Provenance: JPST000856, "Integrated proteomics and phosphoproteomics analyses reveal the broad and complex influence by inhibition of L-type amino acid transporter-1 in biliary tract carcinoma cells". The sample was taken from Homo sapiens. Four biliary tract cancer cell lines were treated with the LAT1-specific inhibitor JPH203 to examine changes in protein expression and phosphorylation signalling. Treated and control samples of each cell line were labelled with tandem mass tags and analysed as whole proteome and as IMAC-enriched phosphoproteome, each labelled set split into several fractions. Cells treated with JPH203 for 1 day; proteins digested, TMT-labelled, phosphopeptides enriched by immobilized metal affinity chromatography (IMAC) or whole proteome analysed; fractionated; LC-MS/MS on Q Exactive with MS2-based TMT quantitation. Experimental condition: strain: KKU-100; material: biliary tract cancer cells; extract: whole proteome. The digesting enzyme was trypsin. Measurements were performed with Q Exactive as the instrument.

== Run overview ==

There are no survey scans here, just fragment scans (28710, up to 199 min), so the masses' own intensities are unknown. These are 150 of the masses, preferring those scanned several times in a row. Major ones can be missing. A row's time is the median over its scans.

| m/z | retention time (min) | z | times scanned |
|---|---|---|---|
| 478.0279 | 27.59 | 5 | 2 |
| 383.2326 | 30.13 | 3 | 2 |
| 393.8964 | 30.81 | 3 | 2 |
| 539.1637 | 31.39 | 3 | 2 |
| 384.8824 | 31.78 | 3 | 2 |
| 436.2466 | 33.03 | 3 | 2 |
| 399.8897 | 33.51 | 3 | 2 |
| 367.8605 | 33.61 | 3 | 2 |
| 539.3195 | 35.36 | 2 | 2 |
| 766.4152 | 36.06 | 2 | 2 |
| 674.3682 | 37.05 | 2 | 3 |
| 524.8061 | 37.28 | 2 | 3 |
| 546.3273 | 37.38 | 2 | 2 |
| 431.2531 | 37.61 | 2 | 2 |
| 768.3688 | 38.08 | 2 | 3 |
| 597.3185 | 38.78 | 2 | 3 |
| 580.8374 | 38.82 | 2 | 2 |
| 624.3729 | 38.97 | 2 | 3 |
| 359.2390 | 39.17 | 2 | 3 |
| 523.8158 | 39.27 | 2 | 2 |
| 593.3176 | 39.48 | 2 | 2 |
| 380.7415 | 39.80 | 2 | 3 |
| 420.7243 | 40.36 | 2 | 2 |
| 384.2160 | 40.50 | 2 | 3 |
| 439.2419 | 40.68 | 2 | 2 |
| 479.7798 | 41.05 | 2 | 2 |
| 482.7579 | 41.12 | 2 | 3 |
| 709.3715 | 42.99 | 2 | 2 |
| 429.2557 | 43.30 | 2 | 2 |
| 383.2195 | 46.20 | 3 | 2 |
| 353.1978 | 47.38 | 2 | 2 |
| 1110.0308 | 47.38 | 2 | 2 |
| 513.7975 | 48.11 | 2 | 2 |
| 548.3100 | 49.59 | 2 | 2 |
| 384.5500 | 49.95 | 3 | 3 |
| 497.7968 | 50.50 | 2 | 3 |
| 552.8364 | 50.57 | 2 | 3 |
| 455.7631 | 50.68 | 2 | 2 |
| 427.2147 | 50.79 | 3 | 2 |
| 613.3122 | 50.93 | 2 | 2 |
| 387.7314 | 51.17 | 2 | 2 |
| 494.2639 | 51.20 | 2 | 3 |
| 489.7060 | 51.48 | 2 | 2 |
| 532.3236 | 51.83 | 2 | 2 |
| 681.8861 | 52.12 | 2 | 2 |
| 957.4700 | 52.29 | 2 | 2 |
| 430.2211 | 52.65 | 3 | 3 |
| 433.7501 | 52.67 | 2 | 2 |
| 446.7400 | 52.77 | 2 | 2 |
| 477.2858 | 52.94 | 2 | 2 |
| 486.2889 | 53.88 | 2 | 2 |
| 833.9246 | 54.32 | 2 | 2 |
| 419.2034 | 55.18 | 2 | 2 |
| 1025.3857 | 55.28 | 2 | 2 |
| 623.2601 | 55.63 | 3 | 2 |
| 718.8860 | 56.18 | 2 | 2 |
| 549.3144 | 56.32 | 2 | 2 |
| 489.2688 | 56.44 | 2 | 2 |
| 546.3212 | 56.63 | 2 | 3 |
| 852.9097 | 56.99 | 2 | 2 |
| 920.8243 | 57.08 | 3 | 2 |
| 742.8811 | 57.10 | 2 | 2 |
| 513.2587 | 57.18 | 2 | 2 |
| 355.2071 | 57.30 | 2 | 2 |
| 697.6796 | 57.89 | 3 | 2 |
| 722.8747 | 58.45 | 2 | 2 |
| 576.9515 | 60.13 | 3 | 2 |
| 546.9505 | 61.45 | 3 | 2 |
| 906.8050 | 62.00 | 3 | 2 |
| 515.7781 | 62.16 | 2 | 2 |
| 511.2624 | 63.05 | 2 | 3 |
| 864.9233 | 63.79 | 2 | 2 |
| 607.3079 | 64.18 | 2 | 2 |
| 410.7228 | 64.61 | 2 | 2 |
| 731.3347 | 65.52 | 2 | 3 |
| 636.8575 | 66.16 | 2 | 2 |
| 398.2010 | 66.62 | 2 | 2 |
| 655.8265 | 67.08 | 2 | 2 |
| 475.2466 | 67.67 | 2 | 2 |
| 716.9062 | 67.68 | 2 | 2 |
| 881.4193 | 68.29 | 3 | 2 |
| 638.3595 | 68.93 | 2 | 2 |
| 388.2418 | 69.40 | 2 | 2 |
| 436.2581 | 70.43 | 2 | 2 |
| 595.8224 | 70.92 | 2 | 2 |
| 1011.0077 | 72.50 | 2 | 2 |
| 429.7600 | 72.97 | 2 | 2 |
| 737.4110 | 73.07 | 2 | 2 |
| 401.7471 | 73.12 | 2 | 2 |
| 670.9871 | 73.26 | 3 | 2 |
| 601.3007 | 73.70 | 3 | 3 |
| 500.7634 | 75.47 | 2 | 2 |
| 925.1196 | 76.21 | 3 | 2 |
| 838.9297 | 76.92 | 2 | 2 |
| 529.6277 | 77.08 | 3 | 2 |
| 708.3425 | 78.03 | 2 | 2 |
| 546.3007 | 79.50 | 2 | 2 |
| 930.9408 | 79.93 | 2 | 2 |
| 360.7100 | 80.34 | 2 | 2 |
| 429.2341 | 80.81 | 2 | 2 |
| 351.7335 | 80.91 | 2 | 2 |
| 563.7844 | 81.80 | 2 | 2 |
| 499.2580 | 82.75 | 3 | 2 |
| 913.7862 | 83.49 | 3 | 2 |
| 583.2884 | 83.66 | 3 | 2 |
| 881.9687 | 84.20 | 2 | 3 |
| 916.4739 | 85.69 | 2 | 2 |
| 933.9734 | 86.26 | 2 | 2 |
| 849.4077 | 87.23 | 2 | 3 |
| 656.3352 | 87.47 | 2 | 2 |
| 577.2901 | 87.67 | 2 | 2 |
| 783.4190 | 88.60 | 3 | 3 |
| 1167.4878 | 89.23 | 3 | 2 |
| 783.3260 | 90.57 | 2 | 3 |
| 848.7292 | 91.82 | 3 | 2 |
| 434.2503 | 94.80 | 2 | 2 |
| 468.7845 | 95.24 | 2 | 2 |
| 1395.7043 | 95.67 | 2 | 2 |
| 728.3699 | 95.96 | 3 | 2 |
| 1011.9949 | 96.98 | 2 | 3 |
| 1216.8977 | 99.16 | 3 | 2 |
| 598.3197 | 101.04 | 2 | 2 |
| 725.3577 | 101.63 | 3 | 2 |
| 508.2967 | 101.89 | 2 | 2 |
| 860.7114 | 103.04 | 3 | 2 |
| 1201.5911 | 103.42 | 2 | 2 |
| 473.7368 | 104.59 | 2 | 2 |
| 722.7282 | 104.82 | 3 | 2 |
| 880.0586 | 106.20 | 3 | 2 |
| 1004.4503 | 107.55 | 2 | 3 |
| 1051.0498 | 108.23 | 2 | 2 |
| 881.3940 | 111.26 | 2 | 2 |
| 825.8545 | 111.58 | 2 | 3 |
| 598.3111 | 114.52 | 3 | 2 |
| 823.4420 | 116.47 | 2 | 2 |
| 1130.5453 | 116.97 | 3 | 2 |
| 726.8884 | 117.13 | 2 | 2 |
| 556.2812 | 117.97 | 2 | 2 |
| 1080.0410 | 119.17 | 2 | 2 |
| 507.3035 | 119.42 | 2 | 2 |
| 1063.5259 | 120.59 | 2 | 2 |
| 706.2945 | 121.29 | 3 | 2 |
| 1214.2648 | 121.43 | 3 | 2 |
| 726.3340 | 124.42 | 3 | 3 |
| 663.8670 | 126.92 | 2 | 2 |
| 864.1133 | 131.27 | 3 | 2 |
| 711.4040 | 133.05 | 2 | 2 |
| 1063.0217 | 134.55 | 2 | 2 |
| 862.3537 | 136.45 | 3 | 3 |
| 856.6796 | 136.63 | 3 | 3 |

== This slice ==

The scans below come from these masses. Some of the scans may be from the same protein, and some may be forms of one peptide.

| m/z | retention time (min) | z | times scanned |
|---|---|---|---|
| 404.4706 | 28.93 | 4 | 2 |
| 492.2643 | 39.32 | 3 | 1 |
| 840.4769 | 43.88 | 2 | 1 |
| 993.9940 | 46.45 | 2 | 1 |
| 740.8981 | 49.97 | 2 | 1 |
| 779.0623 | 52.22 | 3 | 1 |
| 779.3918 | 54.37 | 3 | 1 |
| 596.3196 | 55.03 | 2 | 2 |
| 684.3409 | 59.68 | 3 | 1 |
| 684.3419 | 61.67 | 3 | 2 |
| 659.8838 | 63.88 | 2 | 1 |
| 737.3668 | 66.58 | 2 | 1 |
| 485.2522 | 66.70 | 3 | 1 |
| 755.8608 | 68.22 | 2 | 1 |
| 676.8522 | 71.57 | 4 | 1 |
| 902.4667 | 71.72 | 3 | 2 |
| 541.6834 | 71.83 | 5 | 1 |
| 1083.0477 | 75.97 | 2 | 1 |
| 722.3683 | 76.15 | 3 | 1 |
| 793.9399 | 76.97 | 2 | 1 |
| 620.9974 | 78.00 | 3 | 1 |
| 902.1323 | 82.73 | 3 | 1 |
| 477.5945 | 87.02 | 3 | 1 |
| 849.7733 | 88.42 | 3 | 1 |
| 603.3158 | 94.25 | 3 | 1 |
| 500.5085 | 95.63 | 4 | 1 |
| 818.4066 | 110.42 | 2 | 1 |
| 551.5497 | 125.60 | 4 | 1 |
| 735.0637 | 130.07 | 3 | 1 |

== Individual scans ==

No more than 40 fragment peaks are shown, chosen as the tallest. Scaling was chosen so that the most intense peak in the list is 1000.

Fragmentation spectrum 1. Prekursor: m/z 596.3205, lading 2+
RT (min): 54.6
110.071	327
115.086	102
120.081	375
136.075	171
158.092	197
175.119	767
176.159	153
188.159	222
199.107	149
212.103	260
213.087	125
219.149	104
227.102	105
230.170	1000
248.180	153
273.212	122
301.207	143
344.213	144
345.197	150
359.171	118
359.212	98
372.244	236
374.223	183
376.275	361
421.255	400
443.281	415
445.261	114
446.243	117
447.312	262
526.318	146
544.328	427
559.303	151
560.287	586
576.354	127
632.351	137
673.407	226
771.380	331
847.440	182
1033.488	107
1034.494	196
Suggested sequence: [TMT6plex]-N[Deamidated]TNPNFVR - 90%
Source protein: Myosin-9 (MYH9, P35579) (or a close relative)
Fragment matches: cleaved tag at 230.170, y1 at 175.119, b3 at 560.287, y3 at 421.255, immonium F at 120.081, b5 at 771.380, y1-NH3 at 158.092, y7 at 847.440, b1 at 345.197, y5 at 632.351, int. PNF at 359.171, b2 at 446.243

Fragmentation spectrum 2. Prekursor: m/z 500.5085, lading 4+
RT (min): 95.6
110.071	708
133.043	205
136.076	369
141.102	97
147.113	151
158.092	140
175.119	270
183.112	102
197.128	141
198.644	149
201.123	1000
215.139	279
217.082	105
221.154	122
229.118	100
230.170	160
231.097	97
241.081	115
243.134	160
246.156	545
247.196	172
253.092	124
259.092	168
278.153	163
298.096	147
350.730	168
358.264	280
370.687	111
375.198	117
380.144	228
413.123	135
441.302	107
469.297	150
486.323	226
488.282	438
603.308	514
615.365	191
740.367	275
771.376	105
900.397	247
Suggested sequence: [TMT6plex]-KQELEEIC[Carbamidomethyl]HDLEAR - 55%; K[TMT6plex]QELEEIC[Carbamidomethyl]HDLEAR - 45%
Source protein: Myosin-9 (MYH9, P35579)
Fragment matches under the best match: int. DL-CO at 201.123, immonium H at 110.071, y2 at 246.156, y5 at 603.308, y4 at 488.282, b1 at 358.264, int. EL-CO at 215.139, y6 at 740.367, y1 at 175.119, y7 at 900.397, b2 at 486.323, immonium C(cam) at 133.043, b3 at 615.365, int. EE at 259.092, cleaved tag at 230.170, int. EL at 243.134, b2-NH3 at 469.297, int. C[Carbamidomethyl]H at 298.096, y1-NH3 at 158.092, int. C[Carbamidomethyl]HD at 413.123, int. HD at 253.092, y3 at 375.198, int. EE-H2O at 241.081, y6++ at 370.687, int. DL at 229.118, int. EE-CO at 231.097

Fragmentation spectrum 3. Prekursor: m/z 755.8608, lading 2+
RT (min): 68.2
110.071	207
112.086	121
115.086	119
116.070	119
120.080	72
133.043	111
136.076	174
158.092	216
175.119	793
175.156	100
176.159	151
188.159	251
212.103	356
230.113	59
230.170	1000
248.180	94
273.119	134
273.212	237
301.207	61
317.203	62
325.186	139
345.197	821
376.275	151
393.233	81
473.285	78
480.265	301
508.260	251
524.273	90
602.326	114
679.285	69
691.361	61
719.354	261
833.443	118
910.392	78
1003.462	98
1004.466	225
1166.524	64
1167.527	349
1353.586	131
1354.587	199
Suggested sequence: [TMT6plex]-DYPNIC[Carbamidomethyl]AGTDR - 99%
Source protein: Uridine phosphorylase 1 (UPP1, Q16831)
Fragment matches: cleaved tag at 230.170, b1 at 345.197, y1 at 175.119, int. AGT-H2O at 212.103, a2 at 480.265, b4 at 719.354, b2 at 508.260, y1-NH3 at 158.092, immonium Y at 136.076, int. PNI at 325.186, y2-NH3 at 273.119, immonium R-NH3 at 112.086, immonium C(cam) at 133.043, y9 at 1003.462, y6 at 679.285, y10 at 1166.524, a1 at 317.203, a4 at 691.361, int. AGT at 230.113

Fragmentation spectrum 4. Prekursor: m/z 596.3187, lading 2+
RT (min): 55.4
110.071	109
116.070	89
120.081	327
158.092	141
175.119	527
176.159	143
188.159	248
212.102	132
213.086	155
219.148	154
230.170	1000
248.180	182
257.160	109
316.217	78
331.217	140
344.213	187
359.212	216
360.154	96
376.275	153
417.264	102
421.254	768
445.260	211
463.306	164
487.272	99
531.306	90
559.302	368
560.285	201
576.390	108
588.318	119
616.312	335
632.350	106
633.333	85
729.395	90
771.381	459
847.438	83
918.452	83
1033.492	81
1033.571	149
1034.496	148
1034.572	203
Same precursor as scan 1. A modification may sit on another residue here, which would move the fragments between the two sites. Shared peaks include that scan's b5, y1 and y3.
Suggested sequence: [TMT6plex]-NTNPN[Deamidated]FVR - 99%
Source protein: Myosin-9 (MYH9, P35579) (or a close relative)
Fragment matches: cleaved tag at 230.170, y3 at 421.254, y1 at 175.119, b5 at 771.381, b3 at 559.302, y5-NH3 at 616.312, immonium F at 120.081, b2 at 445.260, b1 at 344.213, int. PN[Deamidated] at 213.086, y1-NH3 at 158.092, int. NP at 212.102, y2-NH3 at 257.160, a2 at 417.264, int. PN[Deamidated]F at 360.154, a3 at 531.306, y5 at 633.333, b6 at 918.452, a1 at 316.217

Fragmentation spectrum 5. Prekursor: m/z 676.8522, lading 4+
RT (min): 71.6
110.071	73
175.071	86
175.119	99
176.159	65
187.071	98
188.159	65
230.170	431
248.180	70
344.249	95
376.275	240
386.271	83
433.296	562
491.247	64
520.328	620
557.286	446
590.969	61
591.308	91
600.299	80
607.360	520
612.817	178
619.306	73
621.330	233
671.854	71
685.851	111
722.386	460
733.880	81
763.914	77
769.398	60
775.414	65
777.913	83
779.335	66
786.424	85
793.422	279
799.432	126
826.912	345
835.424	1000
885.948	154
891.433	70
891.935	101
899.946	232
Suggested sequence: [TMT6plex]-RQAQQERDELADEIAN[Deamidated]SSGK[TMT6plex] - 99%
Source protein: Myosin-9 (MYH9, P35579)
Fragment matches: b12++ at 835.424, y3 at 520.328, y2 at 433.296, y4 at 607.360, y5 at 722.386, b12+++ at 557.286, cleaved tag at 230.170, b12-NH3++ at 826.912, y6 at 793.422, y1 at 376.275, b8++ at 621.330, b13++ at 899.946, b8-NH3++ at 612.817, b9++ at 685.851, b13-NH3++ M+1 at 891.935, int. AD at 187.071, int. SS at 175.071, b1 at 386.271, b11++ at 777.913, b10-NH3++ at 733.880, b13+++ at 600.299, b13-NH3++ at 891.433, y6-H2O at 775.414, b11-NH3++ at 769.398

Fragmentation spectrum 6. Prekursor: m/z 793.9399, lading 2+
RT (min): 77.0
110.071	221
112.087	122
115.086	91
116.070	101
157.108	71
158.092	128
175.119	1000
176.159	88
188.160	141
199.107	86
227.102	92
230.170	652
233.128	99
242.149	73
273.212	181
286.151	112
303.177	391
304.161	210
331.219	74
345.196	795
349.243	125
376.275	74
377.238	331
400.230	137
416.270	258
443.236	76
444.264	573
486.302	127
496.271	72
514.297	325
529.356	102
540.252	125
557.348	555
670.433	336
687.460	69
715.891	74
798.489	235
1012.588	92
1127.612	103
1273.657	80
Suggested sequence: [TMT6plex]-DVLLQVDDERR - 99%
Source protein: Myosin-9 (MYH9, P35579)
Fragment matches: y1 at 175.119, b1 at 345.196, cleaved tag at 230.170, b2 at 444.264, b3 at 557.348, b4 at 670.433, a2 at 416.270, b5 at 798.489, y1-NH3 at 158.092, immonium R-NH3 at 112.087, int. ER at 286.151, b8 at 1127.612, a3 at 529.356, b7 at 1012.588, y3-NH3 at 443.236, y2 at 331.219, int. LQ at 242.149, y1-H2O at 157.108

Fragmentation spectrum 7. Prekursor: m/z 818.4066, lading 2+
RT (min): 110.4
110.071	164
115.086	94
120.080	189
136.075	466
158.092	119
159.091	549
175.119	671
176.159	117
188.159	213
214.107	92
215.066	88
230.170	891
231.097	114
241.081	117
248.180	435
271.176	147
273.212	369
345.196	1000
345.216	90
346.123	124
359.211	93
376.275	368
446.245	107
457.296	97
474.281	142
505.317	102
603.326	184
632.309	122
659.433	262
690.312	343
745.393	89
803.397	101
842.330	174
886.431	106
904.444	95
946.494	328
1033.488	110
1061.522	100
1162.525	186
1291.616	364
Suggested sequence: [TMT6plex]-N[Deamidated]TEDLTEEWLR - 99%
Source protein: Glia maturation factor beta (GMFB, P60983)
Fragment matches: b1 at 345.196, cleaved tag at 230.170, y1 at 175.119, immonium W at 159.091, y10 at 1291.616, b4 at 690.312, y7 at 946.494, b8 at 1162.525, y4 at 603.326, y2-NH3 at 271.176, y3 at 474.281, int. TED at 346.123, y1-NH3 at 158.092, int. TE at 231.097, b7 at 1033.488, b2 at 446.245, b6-H2O at 886.431, b5 at 803.397, y8 at 1061.522, b6 at 904.444

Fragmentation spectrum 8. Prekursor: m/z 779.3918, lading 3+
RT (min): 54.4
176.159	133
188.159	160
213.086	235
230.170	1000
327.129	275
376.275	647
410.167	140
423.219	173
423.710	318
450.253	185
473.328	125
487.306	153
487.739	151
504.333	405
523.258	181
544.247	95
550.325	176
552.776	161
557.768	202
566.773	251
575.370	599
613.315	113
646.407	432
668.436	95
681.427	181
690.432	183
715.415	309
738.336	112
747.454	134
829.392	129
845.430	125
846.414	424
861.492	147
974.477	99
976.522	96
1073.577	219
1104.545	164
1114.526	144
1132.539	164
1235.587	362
Suggested sequence: [TMT6plex]-ERN[Deamidated]TDQASMPDNTAAQK[TMT6plex] - 95%
Source protein: Myosin-9 (MYH9, P35579) (or a close relative)
Fragment matches: cleaved tag at 230.170, y1 at 376.275, y3 at 575.370, y4 at 646.407, b5 at 846.414, y2 at 504.333, b5++ at 423.710, int. PDN at 327.129, b8++ at 566.773, int. PD at 213.086, y8 at 1073.577, b8-H2O++ at 557.768, b7++ at 523.258, a8 at 1104.545, b8 at 1132.539, y2-NH3 at 487.306, b6++ at 487.739, y6 at 861.492, b8-H2O at 1114.526, y5 at 747.454, b5-NH3 at 829.392, b3-NH3 at 613.315, b11++ at 738.336, b6 at 974.477, y7 at 976.522

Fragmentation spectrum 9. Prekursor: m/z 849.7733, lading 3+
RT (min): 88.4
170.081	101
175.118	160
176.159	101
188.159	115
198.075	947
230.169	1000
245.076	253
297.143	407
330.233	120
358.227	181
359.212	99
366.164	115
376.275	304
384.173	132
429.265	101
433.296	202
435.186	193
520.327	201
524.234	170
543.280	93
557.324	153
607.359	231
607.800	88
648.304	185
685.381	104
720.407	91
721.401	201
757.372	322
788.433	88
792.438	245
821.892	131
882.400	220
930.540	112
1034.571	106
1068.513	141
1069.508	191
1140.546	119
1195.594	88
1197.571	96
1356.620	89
Against scan 5, this peptide measures about 157.08 Da lighter. The peaks in common include scan 5's y1, y2, y3 and y4.
Suggested sequence: [TMT6plex]-QAQQERDELADEIANSSGK[TMT6plex] - 99%
Source protein: Myosin-9 (MYH9, P35579)
Fragment matches: cleaved tag at 230.169, b11++ at 757.372, y1 at 376.275, y6 at 792.438, y4 at 607.359, y2 at 433.296, y5 at 721.401, y3 at 520.327, b1 at 358.227, b3 at 557.324, b12++ at 821.892, a1 at 330.233, y8 at 1034.571, b4 at 685.381, b2 at 429.265, b8-NH3 at 1197.571, b7++ at 543.280, b8++ at 607.800

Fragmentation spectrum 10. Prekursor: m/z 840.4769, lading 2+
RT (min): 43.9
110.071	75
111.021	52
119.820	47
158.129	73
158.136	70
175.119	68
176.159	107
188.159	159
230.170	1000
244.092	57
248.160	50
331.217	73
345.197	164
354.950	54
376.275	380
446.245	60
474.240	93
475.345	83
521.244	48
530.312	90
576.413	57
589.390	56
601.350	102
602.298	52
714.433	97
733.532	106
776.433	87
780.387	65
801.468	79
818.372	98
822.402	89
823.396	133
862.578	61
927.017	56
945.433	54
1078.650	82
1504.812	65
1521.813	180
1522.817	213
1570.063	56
Suggested sequence: [TMT6plex]-DEQSEEK[TMT6plex]K[TMT6plex] - 99%
Source protein: Myosin-9 (MYH9, P35579)
Fragment matches: cleaved tag at 230.170, y1 at 376.275, b1 at 345.197, y2 at 733.532, b5 at 818.372, b2 at 474.240, y5 at 1078.650, y3 at 862.578, a2 at 446.245, b3 at 602.298

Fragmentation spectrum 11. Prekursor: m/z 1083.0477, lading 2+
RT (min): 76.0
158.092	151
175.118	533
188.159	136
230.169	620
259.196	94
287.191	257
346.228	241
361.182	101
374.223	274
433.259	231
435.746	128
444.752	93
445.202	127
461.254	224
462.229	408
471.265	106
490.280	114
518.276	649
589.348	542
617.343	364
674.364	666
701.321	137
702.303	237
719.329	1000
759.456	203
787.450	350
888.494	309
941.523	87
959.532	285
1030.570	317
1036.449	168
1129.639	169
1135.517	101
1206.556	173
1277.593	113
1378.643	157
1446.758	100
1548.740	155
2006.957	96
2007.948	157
Suggested sequence: [TMT6plex]-GSSGVGLTAAVTTDQETGER - 99%
Source protein: DNA replication licensing factor MCM3 (MCM3, P25205)
Fragment matches: y6 at 719.329, b6 at 674.364, b4 at 518.276, cleaved tag at 230.169, a5 at 589.348, y1 at 175.118, y4 at 462.229, b5 at 617.343, b7 at 787.450, b10 at 1030.570, b8 at 888.494, b9 at 959.532, b2 at 374.223, b1 at 287.191, a2 at 346.228, y6-NH3 at 702.303, a3 at 433.259, b3 at 461.254, a7 at 759.456, y11 at 1206.556, b11 at 1129.639, y9 at 1036.449, y13 at 1378.643, y15 at 1548.740, y1-NH3 at 158.092, y6-H2O at 701.321, y4-NH3 at 445.202, a4 at 490.280, y12 at 1277.593, y10 at 1135.517, y3 at 361.182, b14 at 1446.758, a1 at 259.196, b9-H2O at 941.523

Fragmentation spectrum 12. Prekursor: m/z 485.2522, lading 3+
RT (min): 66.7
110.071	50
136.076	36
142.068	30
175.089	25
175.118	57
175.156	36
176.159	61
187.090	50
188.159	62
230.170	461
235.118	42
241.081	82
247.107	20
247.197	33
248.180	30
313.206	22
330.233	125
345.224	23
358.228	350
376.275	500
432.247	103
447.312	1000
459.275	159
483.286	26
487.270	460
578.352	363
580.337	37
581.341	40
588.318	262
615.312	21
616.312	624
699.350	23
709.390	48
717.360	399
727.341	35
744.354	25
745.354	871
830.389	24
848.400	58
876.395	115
Suggested sequence: [TMT6plex]-QEEEMMAK[TMT6plex] - 99%
Source protein: Myosin-9 (MYH9, P35579)
Fragment matches: y2 at 447.312, b4 at 745.354, b3 at 616.312, y1 at 376.275, cleaved tag at 230.170, b2 at 487.270, a4 at 717.360, y3 at 578.352, b1 at 358.228, a3 at 588.318, a2 at 459.275, a1 at 330.233, b5 at 876.395, a5 at 848.400, y4 at 709.390, b4-H2O at 727.341

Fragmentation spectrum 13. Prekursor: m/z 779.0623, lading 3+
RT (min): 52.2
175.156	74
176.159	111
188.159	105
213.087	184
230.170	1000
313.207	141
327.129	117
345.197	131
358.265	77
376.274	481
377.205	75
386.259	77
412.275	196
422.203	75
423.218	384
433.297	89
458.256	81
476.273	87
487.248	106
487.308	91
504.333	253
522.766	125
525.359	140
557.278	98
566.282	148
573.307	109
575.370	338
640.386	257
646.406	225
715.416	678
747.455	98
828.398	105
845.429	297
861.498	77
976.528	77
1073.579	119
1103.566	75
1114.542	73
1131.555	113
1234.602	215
Compared with scan 8, the neutral mass is about 0.99 Da lighter. Shared peaks include scan 8's y1, y2, y3, y4, y5, y6, y7 and y8. Shifted by that mass, divided by the ion's charge: that scan's b5 to 845.429, b5++ to 423.218, b6++ to 487.248, b7++ to 522.766, b8 to 1131.555.
Suggested sequence: [TMT6plex]-ERNTDQASMPDNTAAQK[TMT6plex] - 99%
Source protein: Myosin-9 (MYH9, P35579) (or a close relative)
Fragment matches: cleaved tag at 230.170, y1 at 376.274, b5++ at 423.218, y3 at 575.370, b5 at 845.429, y2 at 504.333, y4 at 646.406, int. PD at 213.087, b8++ at 566.282, b7++ at 522.766, y8 at 1073.579, int. PDN at 327.129, b8 at 1131.555, b6++ at 487.248, b5-NH3 at 828.398, b8-H2O++ at 557.278, y5 at 747.455, y2-NH3 at 487.308, y1-H2O at 358.265, y7 at 976.528, y6 at 861.498, a8 at 1103.566

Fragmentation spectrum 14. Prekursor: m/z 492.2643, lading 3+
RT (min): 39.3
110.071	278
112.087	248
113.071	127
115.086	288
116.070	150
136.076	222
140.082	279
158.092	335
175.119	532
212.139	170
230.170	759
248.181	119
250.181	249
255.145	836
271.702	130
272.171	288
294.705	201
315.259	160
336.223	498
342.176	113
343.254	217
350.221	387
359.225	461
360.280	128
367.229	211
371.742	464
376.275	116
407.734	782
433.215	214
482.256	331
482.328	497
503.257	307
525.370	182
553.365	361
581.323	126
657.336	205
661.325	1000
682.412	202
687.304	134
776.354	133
Suggested sequence: [TMT6plex]-IRAEN[Deamidated]GTGSSPR - 99%
Source protein: Exosome complex component RRP46 (EXOSC5, Q9NQT4)
Fragment matches: y7 at 661.325, y2-NH3 at 255.145, b5++ at 407.734, cleaved tag at 230.170, y1 at 175.119, b2-NH3 at 482.328, b4++ at 350.221, b3-NH3 at 553.365, y1-NH3 at 158.092, y5 at 503.257, y2 at 272.171, b2++ at 250.181, immonium R-NH3 at 112.087, b1 at 343.254, b4-NH3 at 682.412, a1 at 315.259, y8 at 776.354, y3-NH3 at 342.176

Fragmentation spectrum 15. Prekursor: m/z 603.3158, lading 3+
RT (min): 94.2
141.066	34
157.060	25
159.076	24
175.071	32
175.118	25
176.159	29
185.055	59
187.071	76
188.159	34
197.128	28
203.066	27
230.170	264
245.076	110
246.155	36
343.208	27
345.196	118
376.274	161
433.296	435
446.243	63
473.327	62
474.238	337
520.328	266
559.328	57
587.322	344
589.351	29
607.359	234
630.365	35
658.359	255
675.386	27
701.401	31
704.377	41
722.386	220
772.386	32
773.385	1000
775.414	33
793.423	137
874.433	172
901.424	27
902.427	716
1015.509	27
Relative to scan 5, this peptide measures about 896.45 Da lighter. The peaks in common include that scan's y1, y2, y3, y4, y5 and y6.
Suggested sequence: [TMT6plex]-DELADEIAN[Deamidated]SSGK[TMT6plex] - 99%
Source protein: Myosin-9 (MYH9, P35579)
Fragment matches: b5 at 773.385, b6 at 902.427, y2 at 433.296, b3 at 587.322, b2 at 474.238, y3 at 520.328, cleaved tag at 230.170, b4 at 658.359, y4 at 607.359, y5 at 722.386, a6 at 874.433, y1 at 376.274, y6 at 793.423, b1 at 345.196, int. DE at 245.076, int. AD at 187.071, a2 at 446.243, int. N[Deamidated]S-H2O at 185.055, a3 at 559.328, y5-H2O at 704.377, a4 at 630.365, y6-H2O at 775.414, int. SS at 175.071, y4-H2O at 589.351, b7 at 1015.509, int. N[Deamidated]S at 203.066, int. SS-H2O at 157.060, int. AD-CO at 159.076

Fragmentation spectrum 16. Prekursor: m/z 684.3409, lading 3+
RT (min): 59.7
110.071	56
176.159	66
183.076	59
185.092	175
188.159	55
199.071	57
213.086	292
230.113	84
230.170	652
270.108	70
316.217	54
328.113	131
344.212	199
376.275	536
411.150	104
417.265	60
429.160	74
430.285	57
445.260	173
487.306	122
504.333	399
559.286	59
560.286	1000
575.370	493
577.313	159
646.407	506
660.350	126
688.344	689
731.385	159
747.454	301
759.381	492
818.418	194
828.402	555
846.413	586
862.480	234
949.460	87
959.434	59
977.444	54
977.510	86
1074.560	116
Relative to scan 8, the neutral mass is about 285.15 Da lighter. The peaks in common include scan 8's y1, y2, y3, y4 and y5.
Suggested sequence: [TMT6plex]-NTDQASMPDN[Deamidated]TAAQK[TMT6plex] - 99%
Source protein: Myosin-9 (MYH9, P35579) (or a close relative)
Fragment matches: b3 at 560.286, b4 at 688.344, cleaved tag at 230.170, b6 at 846.413, b6-H2O at 828.402, y1 at 376.275, y4 at 646.407, y3 at 575.370, b5 at 759.381, y2 at 504.333, y5 at 747.454, int. PD at 213.086, y6 at 862.480, b1 at 344.212, a6 at 818.418, int. PD-CO at 185.092, b2 at 445.260, a5 at 731.385, int. PDN[Deamidated] at 328.113, a4 at 660.350, y2-NH3 at 487.306, y8 at 1074.560, a7 at 949.460, y7 at 977.510, int. PDN[Deamidated]T at 429.160, a2 at 417.265, b7-H2O at 959.434, b7 at 977.444, a1 at 316.217

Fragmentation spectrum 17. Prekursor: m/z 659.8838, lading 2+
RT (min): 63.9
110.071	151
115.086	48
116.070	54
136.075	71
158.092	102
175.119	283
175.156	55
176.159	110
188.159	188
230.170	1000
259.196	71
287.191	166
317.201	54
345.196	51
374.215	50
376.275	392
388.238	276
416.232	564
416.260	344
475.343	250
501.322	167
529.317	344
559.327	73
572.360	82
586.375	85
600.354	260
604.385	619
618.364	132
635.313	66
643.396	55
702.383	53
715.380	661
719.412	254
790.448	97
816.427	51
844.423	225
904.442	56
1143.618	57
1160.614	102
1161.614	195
Suggested sequence: [TMT6plex]-GELAN[Deamidated]EVK[TMT6plex] - 99%
Source protein: Myosin-9 (MYH9, P35579)
Fragment matches: cleaved tag at 230.170, b5 at 715.380, y3 at 604.385, b2 at 416.232, y1 at 376.275, b3 at 529.317, a2 at 388.238, b4 at 600.354, y4 at 719.412, y2 at 475.343, b6 at 844.423, a3 at 501.322, b1 at 287.191, y5 at 790.448, y3-H2O at 586.375, a4 at 572.360, a1 at 259.196, y4-NH3 at 702.383, a6 at 816.427

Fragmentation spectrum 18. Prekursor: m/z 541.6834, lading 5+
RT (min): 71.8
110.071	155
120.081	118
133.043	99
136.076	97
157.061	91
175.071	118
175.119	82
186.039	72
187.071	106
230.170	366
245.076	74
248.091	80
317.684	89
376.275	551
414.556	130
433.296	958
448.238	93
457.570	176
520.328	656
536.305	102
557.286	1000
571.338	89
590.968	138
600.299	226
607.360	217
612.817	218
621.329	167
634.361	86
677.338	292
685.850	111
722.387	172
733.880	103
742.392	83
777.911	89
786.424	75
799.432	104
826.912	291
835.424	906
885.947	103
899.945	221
The same neutral mass as scan 5, in a different charge state and at about the same time. Shared peaks include scan 5's b12+++, b13++, b13+++, y1, y2, y3, y4 and y5.
Suggested sequence: [TMT6plex]-RQAQQERDELADEIAN[Deamidated]SSGK[TMT6plex] - 90%
Source protein: Myosin-9 (MYH9, P35579)
Fragment matches: b12+++ at 557.286, y2 at 433.296, b12++ at 835.424, y3 at 520.328, y1 at 376.275, cleaved tag at 230.170, b9-NH3++ at 677.338, b12-NH3++ at 826.912, b13+++ at 600.299, b13++ at 899.945, b8-NH3++ at 612.817, y4 at 607.360, b9+++ at 457.570, y5 at 722.387, b8++ at 621.329, b8+++ at 414.556, int. SS at 175.071, b9++ at 685.850, int. AD at 187.071, b10-NH3++ at 733.880, int. SS-H2O at 157.061, b11++ at 777.911, b10++ at 742.392, int. DE at 245.076

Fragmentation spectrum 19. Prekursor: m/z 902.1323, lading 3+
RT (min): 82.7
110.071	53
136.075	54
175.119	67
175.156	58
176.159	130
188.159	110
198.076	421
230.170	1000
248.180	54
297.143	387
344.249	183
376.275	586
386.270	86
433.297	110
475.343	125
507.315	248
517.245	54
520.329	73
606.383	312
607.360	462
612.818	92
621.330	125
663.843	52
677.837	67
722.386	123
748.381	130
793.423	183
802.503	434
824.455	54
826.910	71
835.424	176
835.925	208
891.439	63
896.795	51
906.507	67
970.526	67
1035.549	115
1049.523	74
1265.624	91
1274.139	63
Same neutral mass as scan 5, at another charge, but 11 min later. Recurring here: scan 5's b8++, b12++, y1, y2, y3, y4, y5 and y6.
Suggested sequence: [TMT6plex]-RQAQQERDELADEIAN[Deamidated]SSGK[TMT6plex] - 99%
Source protein: Myosin-9 (MYH9, P35579)
Fragment matches: cleaved tag at 230.170, y1 at 376.275, y4 at 607.360, b12++ M+1 at 835.925, y6 at 793.423, b12++ at 835.424, b8++ at 621.330, y5 at 722.386, y8 at 1035.549, y2 at 433.297, b8-NH3++ at 612.818, b1 at 386.270, b16++ at 1049.523, y3 at 520.329, b12-NH3++ at 826.910, b6 at 970.526, y7 at 906.507, b13-NH3++ at 891.439, b5-NH3 at 824.455

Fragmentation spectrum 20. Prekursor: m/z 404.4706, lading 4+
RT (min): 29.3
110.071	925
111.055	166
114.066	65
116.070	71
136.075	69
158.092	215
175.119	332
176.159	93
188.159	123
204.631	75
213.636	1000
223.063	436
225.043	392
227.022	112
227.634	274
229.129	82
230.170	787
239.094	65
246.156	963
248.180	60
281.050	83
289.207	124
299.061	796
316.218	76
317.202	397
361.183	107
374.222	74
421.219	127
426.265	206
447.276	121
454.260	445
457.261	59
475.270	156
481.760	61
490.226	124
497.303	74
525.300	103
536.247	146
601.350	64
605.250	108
Suggested sequence: [TMT6plex]-SHAQK[TMT6plex]N[Deamidated]EN[Deamidated]AR - 99%
Source protein: Myosin-9 (MYH9, P35579)
Fragment matches: y2 at 246.156, immonium H at 110.071, cleaved tag at 230.170, b2 at 454.260, b1 at 317.202, y1 at 175.119, b2++ at 227.634, y1-NH3 at 158.092, a2 at 426.265, a1 at 289.207, y4 at 490.226, y5 at 605.250, y3 at 361.183, b3 at 525.300, y2-NH3 at 229.129, a3 at 497.303, int. QK[TMT6plex]N[Deamidated] at 601.350, y6++ at 481.760

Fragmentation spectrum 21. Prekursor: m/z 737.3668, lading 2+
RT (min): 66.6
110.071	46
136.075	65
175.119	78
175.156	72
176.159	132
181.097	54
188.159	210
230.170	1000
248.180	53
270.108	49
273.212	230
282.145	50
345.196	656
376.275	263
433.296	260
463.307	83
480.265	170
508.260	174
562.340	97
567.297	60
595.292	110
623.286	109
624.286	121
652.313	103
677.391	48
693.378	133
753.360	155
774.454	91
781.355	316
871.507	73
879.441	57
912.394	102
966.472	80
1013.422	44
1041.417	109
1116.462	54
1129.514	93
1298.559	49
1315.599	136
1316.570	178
Suggested sequence: [TMT6plex]-DYSGEMEGK[TMT6plex] - 99%
Source protein: Dyslexia-associated protein KIAA0319-like protein (KIAA0319L, Q8IZA0)
Fragment matches: cleaved tag at 230.170, b1 at 345.196, b5 at 781.355, y1 at 376.275, y2 at 433.296, b2 at 508.260, a2 at 480.265, a5 at 753.360, y4 at 693.378, b3 at 595.292, b4 at 652.313, b6 at 912.394, y3 at 562.340, y7 at 966.472, immonium Y at 136.075, a3 at 567.297, y6 at 879.441

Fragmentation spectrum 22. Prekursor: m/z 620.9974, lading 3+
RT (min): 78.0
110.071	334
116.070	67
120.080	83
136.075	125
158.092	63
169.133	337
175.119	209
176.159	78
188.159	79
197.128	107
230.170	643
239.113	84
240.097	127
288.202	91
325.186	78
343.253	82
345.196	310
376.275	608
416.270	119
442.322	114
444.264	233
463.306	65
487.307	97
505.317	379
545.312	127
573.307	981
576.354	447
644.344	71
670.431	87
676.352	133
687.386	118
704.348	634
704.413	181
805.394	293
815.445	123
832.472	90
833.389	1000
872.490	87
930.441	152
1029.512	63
Suggested sequence: [TMT6plex]-DVEMEPVQQAEK[TMT6plex] - 99%
Source protein: Rho-associated protein kinase 1 (ROCK1, Q13464)
Fragment matches: b5 at 833.389, b3 at 573.307, cleaved tag at 230.170, b4 at 704.348, y1 at 376.275, y3 at 576.354, y2 at 505.317, int. PV-CO at 169.133, b1 at 345.196, a5 at 805.394, b2 at 444.264, y4 at 704.413, b6 at 930.441, a4 at 676.352, a3 at 545.312, y5-NH3 at 815.445, a2 at 416.270, y4-NH3 at 687.386, int. PV at 197.128, y2-H2O at 487.307, y5 at 832.472, int. PVQ at 325.186, b7 at 1029.512

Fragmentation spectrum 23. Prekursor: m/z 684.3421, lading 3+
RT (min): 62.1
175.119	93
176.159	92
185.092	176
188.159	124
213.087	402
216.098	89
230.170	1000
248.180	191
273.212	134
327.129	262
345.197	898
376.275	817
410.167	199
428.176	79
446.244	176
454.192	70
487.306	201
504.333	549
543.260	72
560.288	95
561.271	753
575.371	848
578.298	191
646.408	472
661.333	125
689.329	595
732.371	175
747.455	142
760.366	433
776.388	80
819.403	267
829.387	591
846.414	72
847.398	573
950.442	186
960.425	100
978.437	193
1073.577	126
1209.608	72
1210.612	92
Same precursor as scan 16, but 2 min later. A modification may sit on another residue here, which would move the fragments between the two sites. The peaks in common include that scan's y1, y2, y3, y4 and y5.
Suggested sequence: [TMT6plex]-N[Deamidated]TDQASMPDNTAAQK[TMT6plex] - 99%
Source protein: Myosin-9 (MYH9, P35579) (or a close relative)
Fragment matches: cleaved tag at 230.170, b1 at 345.197, y3 at 575.371, y1 at 376.275, b3 at 561.271, b4 at 689.329, b6-H2O at 829.387, b6 at 847.398, y2 at 504.333, y4 at 646.408, b5 at 760.366, int. PD at 213.087, a6 at 819.403, int. PDN at 327.129, y2-NH3 at 487.306, b7 at 978.437, a7 at 950.442, int. PD-CO at 185.092, b2 at 446.244, a5 at 732.371, y5 at 747.455, y8 at 1073.577, a4 at 661.333, b7-H2O at 960.425, int. NT at 216.098, int. PDNT at 428.176, b3-H2O at 543.260

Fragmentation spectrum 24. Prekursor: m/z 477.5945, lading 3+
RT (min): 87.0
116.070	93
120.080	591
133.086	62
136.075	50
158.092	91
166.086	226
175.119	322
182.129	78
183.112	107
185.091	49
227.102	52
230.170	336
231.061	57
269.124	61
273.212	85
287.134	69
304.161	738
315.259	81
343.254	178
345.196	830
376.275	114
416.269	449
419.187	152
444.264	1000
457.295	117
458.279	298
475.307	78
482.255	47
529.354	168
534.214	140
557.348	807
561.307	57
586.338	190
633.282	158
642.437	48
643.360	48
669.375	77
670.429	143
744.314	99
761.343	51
Against scan 6, the neutral mass is about 156.10 Da lighter. Shared peaks include that scan's b1, b2, b3, b4 and y1.
Suggested sequence: [TMT6plex]-DVLLQVDDER - 99%
Source protein: Myosin-9 (MYH9, P35579)
Fragment matches: b2 at 444.264, b1 at 345.196, b3 at 557.348, y2 at 304.161, a2 at 416.269, cleaved tag at 230.170, y1 at 175.119, a3 at 529.354, y5 at 633.282, y3 at 419.187, b4 at 670.429, y4 at 534.214, y6-NH3 at 744.314, y1-NH3 at 158.092, y2-NH3 at 287.134, int. DD at 231.061, y6 at 761.343, a4 at 642.437

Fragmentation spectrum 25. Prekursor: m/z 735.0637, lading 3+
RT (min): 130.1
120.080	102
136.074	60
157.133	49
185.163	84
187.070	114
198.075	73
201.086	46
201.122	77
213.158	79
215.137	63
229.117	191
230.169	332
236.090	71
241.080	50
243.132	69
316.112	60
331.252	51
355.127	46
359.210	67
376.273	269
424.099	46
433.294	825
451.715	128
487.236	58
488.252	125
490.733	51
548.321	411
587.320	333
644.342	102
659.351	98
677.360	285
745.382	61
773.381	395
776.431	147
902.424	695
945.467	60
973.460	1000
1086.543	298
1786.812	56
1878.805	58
Suggested sequence: [TMT6plex]-EEVGEEAIVELVEN[Deamidated]GK[TMT6plex] - 99%
Source protein: Myosin-9 (MYH9, P35579)
Fragment matches: b7 at 973.460, y2 at 433.294, b6 at 902.424, y3 at 548.321, b5 at 773.381, b3 at 587.320, cleaved tag at 230.169, b8 at 1086.543, y4 at 677.360, y1 at 376.273, int. EV at 229.117, y5 at 776.431, b2 at 488.252, int. GE at 187.070, b4 at 644.342, y4-H2O at 659.351, int. IV-CO at 185.163, int. IV at 213.158, int. EV-CO at 201.122, int. EL at 243.132, b1 at 359.210, int. EL-CO at 215.137, a5 at 745.382, int. GEE at 316.112, a7 at 945.467, int. EA at 201.086

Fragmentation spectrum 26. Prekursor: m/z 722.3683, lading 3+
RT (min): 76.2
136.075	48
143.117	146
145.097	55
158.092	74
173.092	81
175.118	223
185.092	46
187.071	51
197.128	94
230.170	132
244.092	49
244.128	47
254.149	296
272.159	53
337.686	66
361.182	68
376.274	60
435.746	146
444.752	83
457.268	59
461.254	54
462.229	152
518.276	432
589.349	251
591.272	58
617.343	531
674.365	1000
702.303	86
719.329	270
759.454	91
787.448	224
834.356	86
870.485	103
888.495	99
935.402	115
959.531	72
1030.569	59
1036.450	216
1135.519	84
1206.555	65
The same neutral mass as scan 11, in a different charge state and at about the same time. Shared peaks include that scan's b10, y1, y3, y4, y6, y9, y10 and y11.
Suggested sequence: [TMT6plex]-GSSGVGLTAAVTTDQETGER - 99%
Source protein: DNA replication licensing factor MCM3 (MCM3, P25205)
Fragment matches: b6 at 674.365, b5 at 617.343, b4 at 518.276, int. GLT-H2O at 254.149, y6 at 719.329, a5 at 589.349, b7 at 787.448, y1 at 175.118, y9 at 1036.450, y4 at 462.229, cleaved tag at 230.170, y8 at 935.402, b8-H2O at 870.485, b8 at 888.495, a7 at 759.454, y7 at 834.356, y6-NH3 at 702.303, y10 at 1135.519, int. TA at 173.092, y1-NH3 at 158.092, b9 at 959.531, y3 at 361.182, y11 at 1206.555, b10 at 1030.569, y5 at 591.272, int. TA-CO at 145.097, b3 at 461.254, int. GLT at 272.159, int. GE at 187.071, int. DQ at 244.092, int. SGV at 244.128

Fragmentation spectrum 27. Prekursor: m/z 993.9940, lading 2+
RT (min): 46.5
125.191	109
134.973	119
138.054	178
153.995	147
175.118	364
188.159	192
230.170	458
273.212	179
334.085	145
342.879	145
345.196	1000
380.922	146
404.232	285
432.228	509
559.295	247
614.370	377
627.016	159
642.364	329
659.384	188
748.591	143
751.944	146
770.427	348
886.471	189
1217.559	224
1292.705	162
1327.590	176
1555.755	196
Suggested sequence: [TMT6plex]-DSPLQGSGQQNSQAGQR - 90%
Source protein: Mitogen-activated protein kinase kinase kinase kinase 4 (MAP4K4, O95819)
Fragment matches: b1 at 345.196, b2 at 432.228, cleaved tag at 230.170, a4 at 614.370, y1 at 175.118, b5 at 770.427, b4 at 642.364, a2 at 404.232, y5 at 559.295, y12 at 1217.559, y15 at 1555.755

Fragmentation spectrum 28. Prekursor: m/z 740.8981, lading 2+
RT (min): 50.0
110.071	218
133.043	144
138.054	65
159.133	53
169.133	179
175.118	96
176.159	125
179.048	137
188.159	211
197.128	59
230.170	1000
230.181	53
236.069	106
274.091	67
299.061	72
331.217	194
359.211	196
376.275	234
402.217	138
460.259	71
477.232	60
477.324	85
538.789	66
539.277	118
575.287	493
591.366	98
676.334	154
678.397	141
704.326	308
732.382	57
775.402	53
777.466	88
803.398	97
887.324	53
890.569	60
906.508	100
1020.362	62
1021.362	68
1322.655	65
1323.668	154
Suggested sequence: [TMT6plex]-ETDEVSNTK[TMT6plex] - 99%
Source protein: Protein PRRC2C (PRRC2C, Q9Y520)
Fragment matches: cleaved tag at 230.170, b3 at 575.287, b4 at 704.326, y1 at 376.275, b1 at 359.211, a1 at 331.217, a4 at 676.334, y4 at 678.397, y6 at 906.508, y3 at 591.366, b5 at 803.398, y5 at 777.466, y2 at 477.324, b2 at 460.259, p-NH3++ at 732.382, a5 at 775.402

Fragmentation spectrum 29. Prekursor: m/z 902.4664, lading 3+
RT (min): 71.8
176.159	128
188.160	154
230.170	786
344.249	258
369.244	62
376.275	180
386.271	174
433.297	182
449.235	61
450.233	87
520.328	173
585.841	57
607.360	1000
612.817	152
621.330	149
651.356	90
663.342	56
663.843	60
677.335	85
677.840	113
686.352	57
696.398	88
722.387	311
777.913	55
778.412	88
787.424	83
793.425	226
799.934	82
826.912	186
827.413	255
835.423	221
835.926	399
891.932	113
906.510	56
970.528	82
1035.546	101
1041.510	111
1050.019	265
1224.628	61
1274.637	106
Suggested sequence: [TMT6plex]-RQAQQERDELADEIAN[Deamidated]SSGK[TMT6plex] with an M+1 precursor - 80%
Source protein: Myosin-9 (MYH9, P35579), if the peptide is right
Fragment matches: y4 at 607.360, cleaved tag at 230.170, b12++ M+1 at 835.926, y5 at 722.387, b12-NH3++ M+1 at 827.413, y6 at 793.425, b12++ at 835.423, b12-NH3++ at 826.912, y2 at 433.297, y1 at 376.275, b1 at 386.271, y3 at 520.328, b8-NH3++ at 612.817, b8++ at 621.330, b9-NH3++ M+1 at 677.840, y8 at 1035.546, b4-NH3 at 696.398, b11++ M+1 at 778.412, b9-NH3++ at 677.335, b6 at 970.528, b8-NH3 at 1224.628, y7 at 906.510, b11++ at 777.913

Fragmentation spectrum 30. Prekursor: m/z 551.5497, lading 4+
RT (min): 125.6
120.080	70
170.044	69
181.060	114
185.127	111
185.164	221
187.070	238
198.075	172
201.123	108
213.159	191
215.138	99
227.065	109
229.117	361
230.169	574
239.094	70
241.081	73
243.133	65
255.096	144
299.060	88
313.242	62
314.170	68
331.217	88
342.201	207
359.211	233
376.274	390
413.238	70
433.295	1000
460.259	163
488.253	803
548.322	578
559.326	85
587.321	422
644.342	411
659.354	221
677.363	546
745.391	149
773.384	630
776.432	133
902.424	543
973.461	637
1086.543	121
The same neutral mass as scan 25, at another charge, but 4 min earlier. Shared peaks include that scan's b6, b7, b8, y1, y2, y3, y4 and y5.
Suggested sequence: [TMT6plex]-EEVGEEAIVELVEN[Deamidated]GK[TMT6plex] - 99%
Source protein: Myosin-9 (MYH9, P35579)
Fragment matches: y2 at 433.295, b2 at 488.253, b7 at 973.461, b5 at 773.384, y3 at 548.322, cleaved tag at 230.169, y4 at 677.363, b6 at 902.424, b3 at 587.321, b4 at 644.342, y1 at 376.274, int. EV at 229.117, int. GE at 187.070, b1 at 359.211, y4-H2O at 659.354, int. IV-CO at 185.164, int. IVE at 342.201, int. IV at 213.159, a2 at 460.259, a5 at 745.391, y5 at 776.432, b8 at 1086.543, int. AI at 185.127, int. EV-CO at 201.123, int. EL-CO at 215.138, a1 at 331.217, int. EAIV at 413.238, int. EAI at 314.170, int. EL at 243.133

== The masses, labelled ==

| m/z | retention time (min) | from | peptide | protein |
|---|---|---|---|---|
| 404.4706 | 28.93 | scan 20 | [TMT6plex]-SHAQK[TMT6plex]N[Deamidated]EN[Deamidated]AR | MYH9 |
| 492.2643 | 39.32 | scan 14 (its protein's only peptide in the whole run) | [TMT6plex]-IRAEN[Deamidated]GTGSSPR | EXOSC5 (rests on one peptide) |
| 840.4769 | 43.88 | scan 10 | [TMT6plex]-DEQSEEK[TMT6plex]K[TMT6plex] | MYH9 |
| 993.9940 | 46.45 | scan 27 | [TMT6plex]-DSPLQGSGQQNSQAGQR | MAP4K4 |
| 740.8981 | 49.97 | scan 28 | [TMT6plex]-ETDEVSNTK[TMT6plex] | PRRC2C |
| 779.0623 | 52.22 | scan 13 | [TMT6plex]-ERNTDQASMPDNTAAQK[TMT6plex] | MYH9 (or a close relative) |
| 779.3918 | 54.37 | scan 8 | [TMT6plex]-ERN[Deamidated]TDQASMPDNTAAQK[TMT6plex] | MYH9 (or a close relative) |
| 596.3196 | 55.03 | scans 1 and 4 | [TMT6plex]-NTNPN[Deamidated]FVR | MYH9 (or a close relative) |
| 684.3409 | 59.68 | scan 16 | [TMT6plex]-NTDQASMPDN[Deamidated]TAAQK[TMT6plex] | MYH9 (or a close relative) |
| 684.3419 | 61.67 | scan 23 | [TMT6plex]-N[Deamidated]TDQASMPDNTAAQK[TMT6plex] | MYH9 (or a close relative) |
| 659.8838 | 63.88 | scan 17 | [TMT6plex]-GELAN[Deamidated]EVK[TMT6plex] | MYH9 |
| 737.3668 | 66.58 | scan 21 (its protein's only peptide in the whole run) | [TMT6plex]-DYSGEMEGK[TMT6plex] | KIAA0319L (rests on one peptide) |
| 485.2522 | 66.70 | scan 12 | [TMT6plex]-QEEEMMAK[TMT6plex] | MYH9 |
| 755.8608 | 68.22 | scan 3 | [TMT6plex]-DYPNIC[Carbamidomethyl]AGTDR | UPP1 |
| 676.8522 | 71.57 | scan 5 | [TMT6plex]-RQAQQERDELADEIAN[Deamidated]SSGK[TMT6plex] | MYH9 |
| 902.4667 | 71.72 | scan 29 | [TMT6plex]-RQAQQERDELADEIAN[Deamidated]SSGK[TMT6plex] with an M+1 precursor (uncertain) | MYH9, if the peptide is right |
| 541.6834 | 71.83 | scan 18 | [TMT6plex]-RQAQQERDELADEIAN[Deamidated]SSGK[TMT6plex] | MYH9 |
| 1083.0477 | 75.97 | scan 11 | [TMT6plex]-GSSGVGLTAAVTTDQETGER | MCM3 |
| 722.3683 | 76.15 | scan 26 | [TMT6plex]-GSSGVGLTAAVTTDQETGER | MCM3 |
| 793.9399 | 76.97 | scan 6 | [TMT6plex]-DVLLQVDDERR | MYH9 |
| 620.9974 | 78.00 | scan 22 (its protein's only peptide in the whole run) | [TMT6plex]-DVEMEPVQQAEK[TMT6plex] | ROCK1 (rests on one peptide) |
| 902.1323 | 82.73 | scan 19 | [TMT6plex]-RQAQQERDELADEIAN[Deamidated]SSGK[TMT6plex] | MYH9 |
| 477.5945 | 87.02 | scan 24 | [TMT6plex]-DVLLQVDDER | MYH9 |
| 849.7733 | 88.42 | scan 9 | [TMT6plex]-QAQQERDELADEIANSSGK[TMT6plex] | MYH9 |
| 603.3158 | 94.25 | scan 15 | [TMT6plex]-DELADEIAN[Deamidated]SSGK[TMT6plex] | MYH9 |
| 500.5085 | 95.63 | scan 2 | [TMT6plex]-KQELEEIC[Carbamidomethyl]HDLEAR (site uncertain) | MYH9 |
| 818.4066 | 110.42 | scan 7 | [TMT6plex]-N[Deamidated]TEDLTEEWLR | GMFB |
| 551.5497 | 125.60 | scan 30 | [TMT6plex]-EEVGEEAIVELVEN[Deamidated]GK[TMT6plex] | MYH9 |
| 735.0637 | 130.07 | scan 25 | [TMT6plex]-EEVGEEAIVELVEN[Deamidated]GK[TMT6plex] | MYH9 |

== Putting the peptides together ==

- Scans 1, 2, 4, 5, 6, 8, 9, 10, 12, 13, 15, 16, 17, 18, 19, 20, 23, 24, 25 and 30: 14 peptides of Myosin-9 (MYH9, P35579). These scans cover residues 48-63, 357-373, 663-670, 843-850, 910-923, 1227-1234, 1577-1584, 1697-1716, 1771-1780 and 1846-1856 of its 1960 residues. 3 of the peptides could also come from a close relative. Scan 29 may belong here too.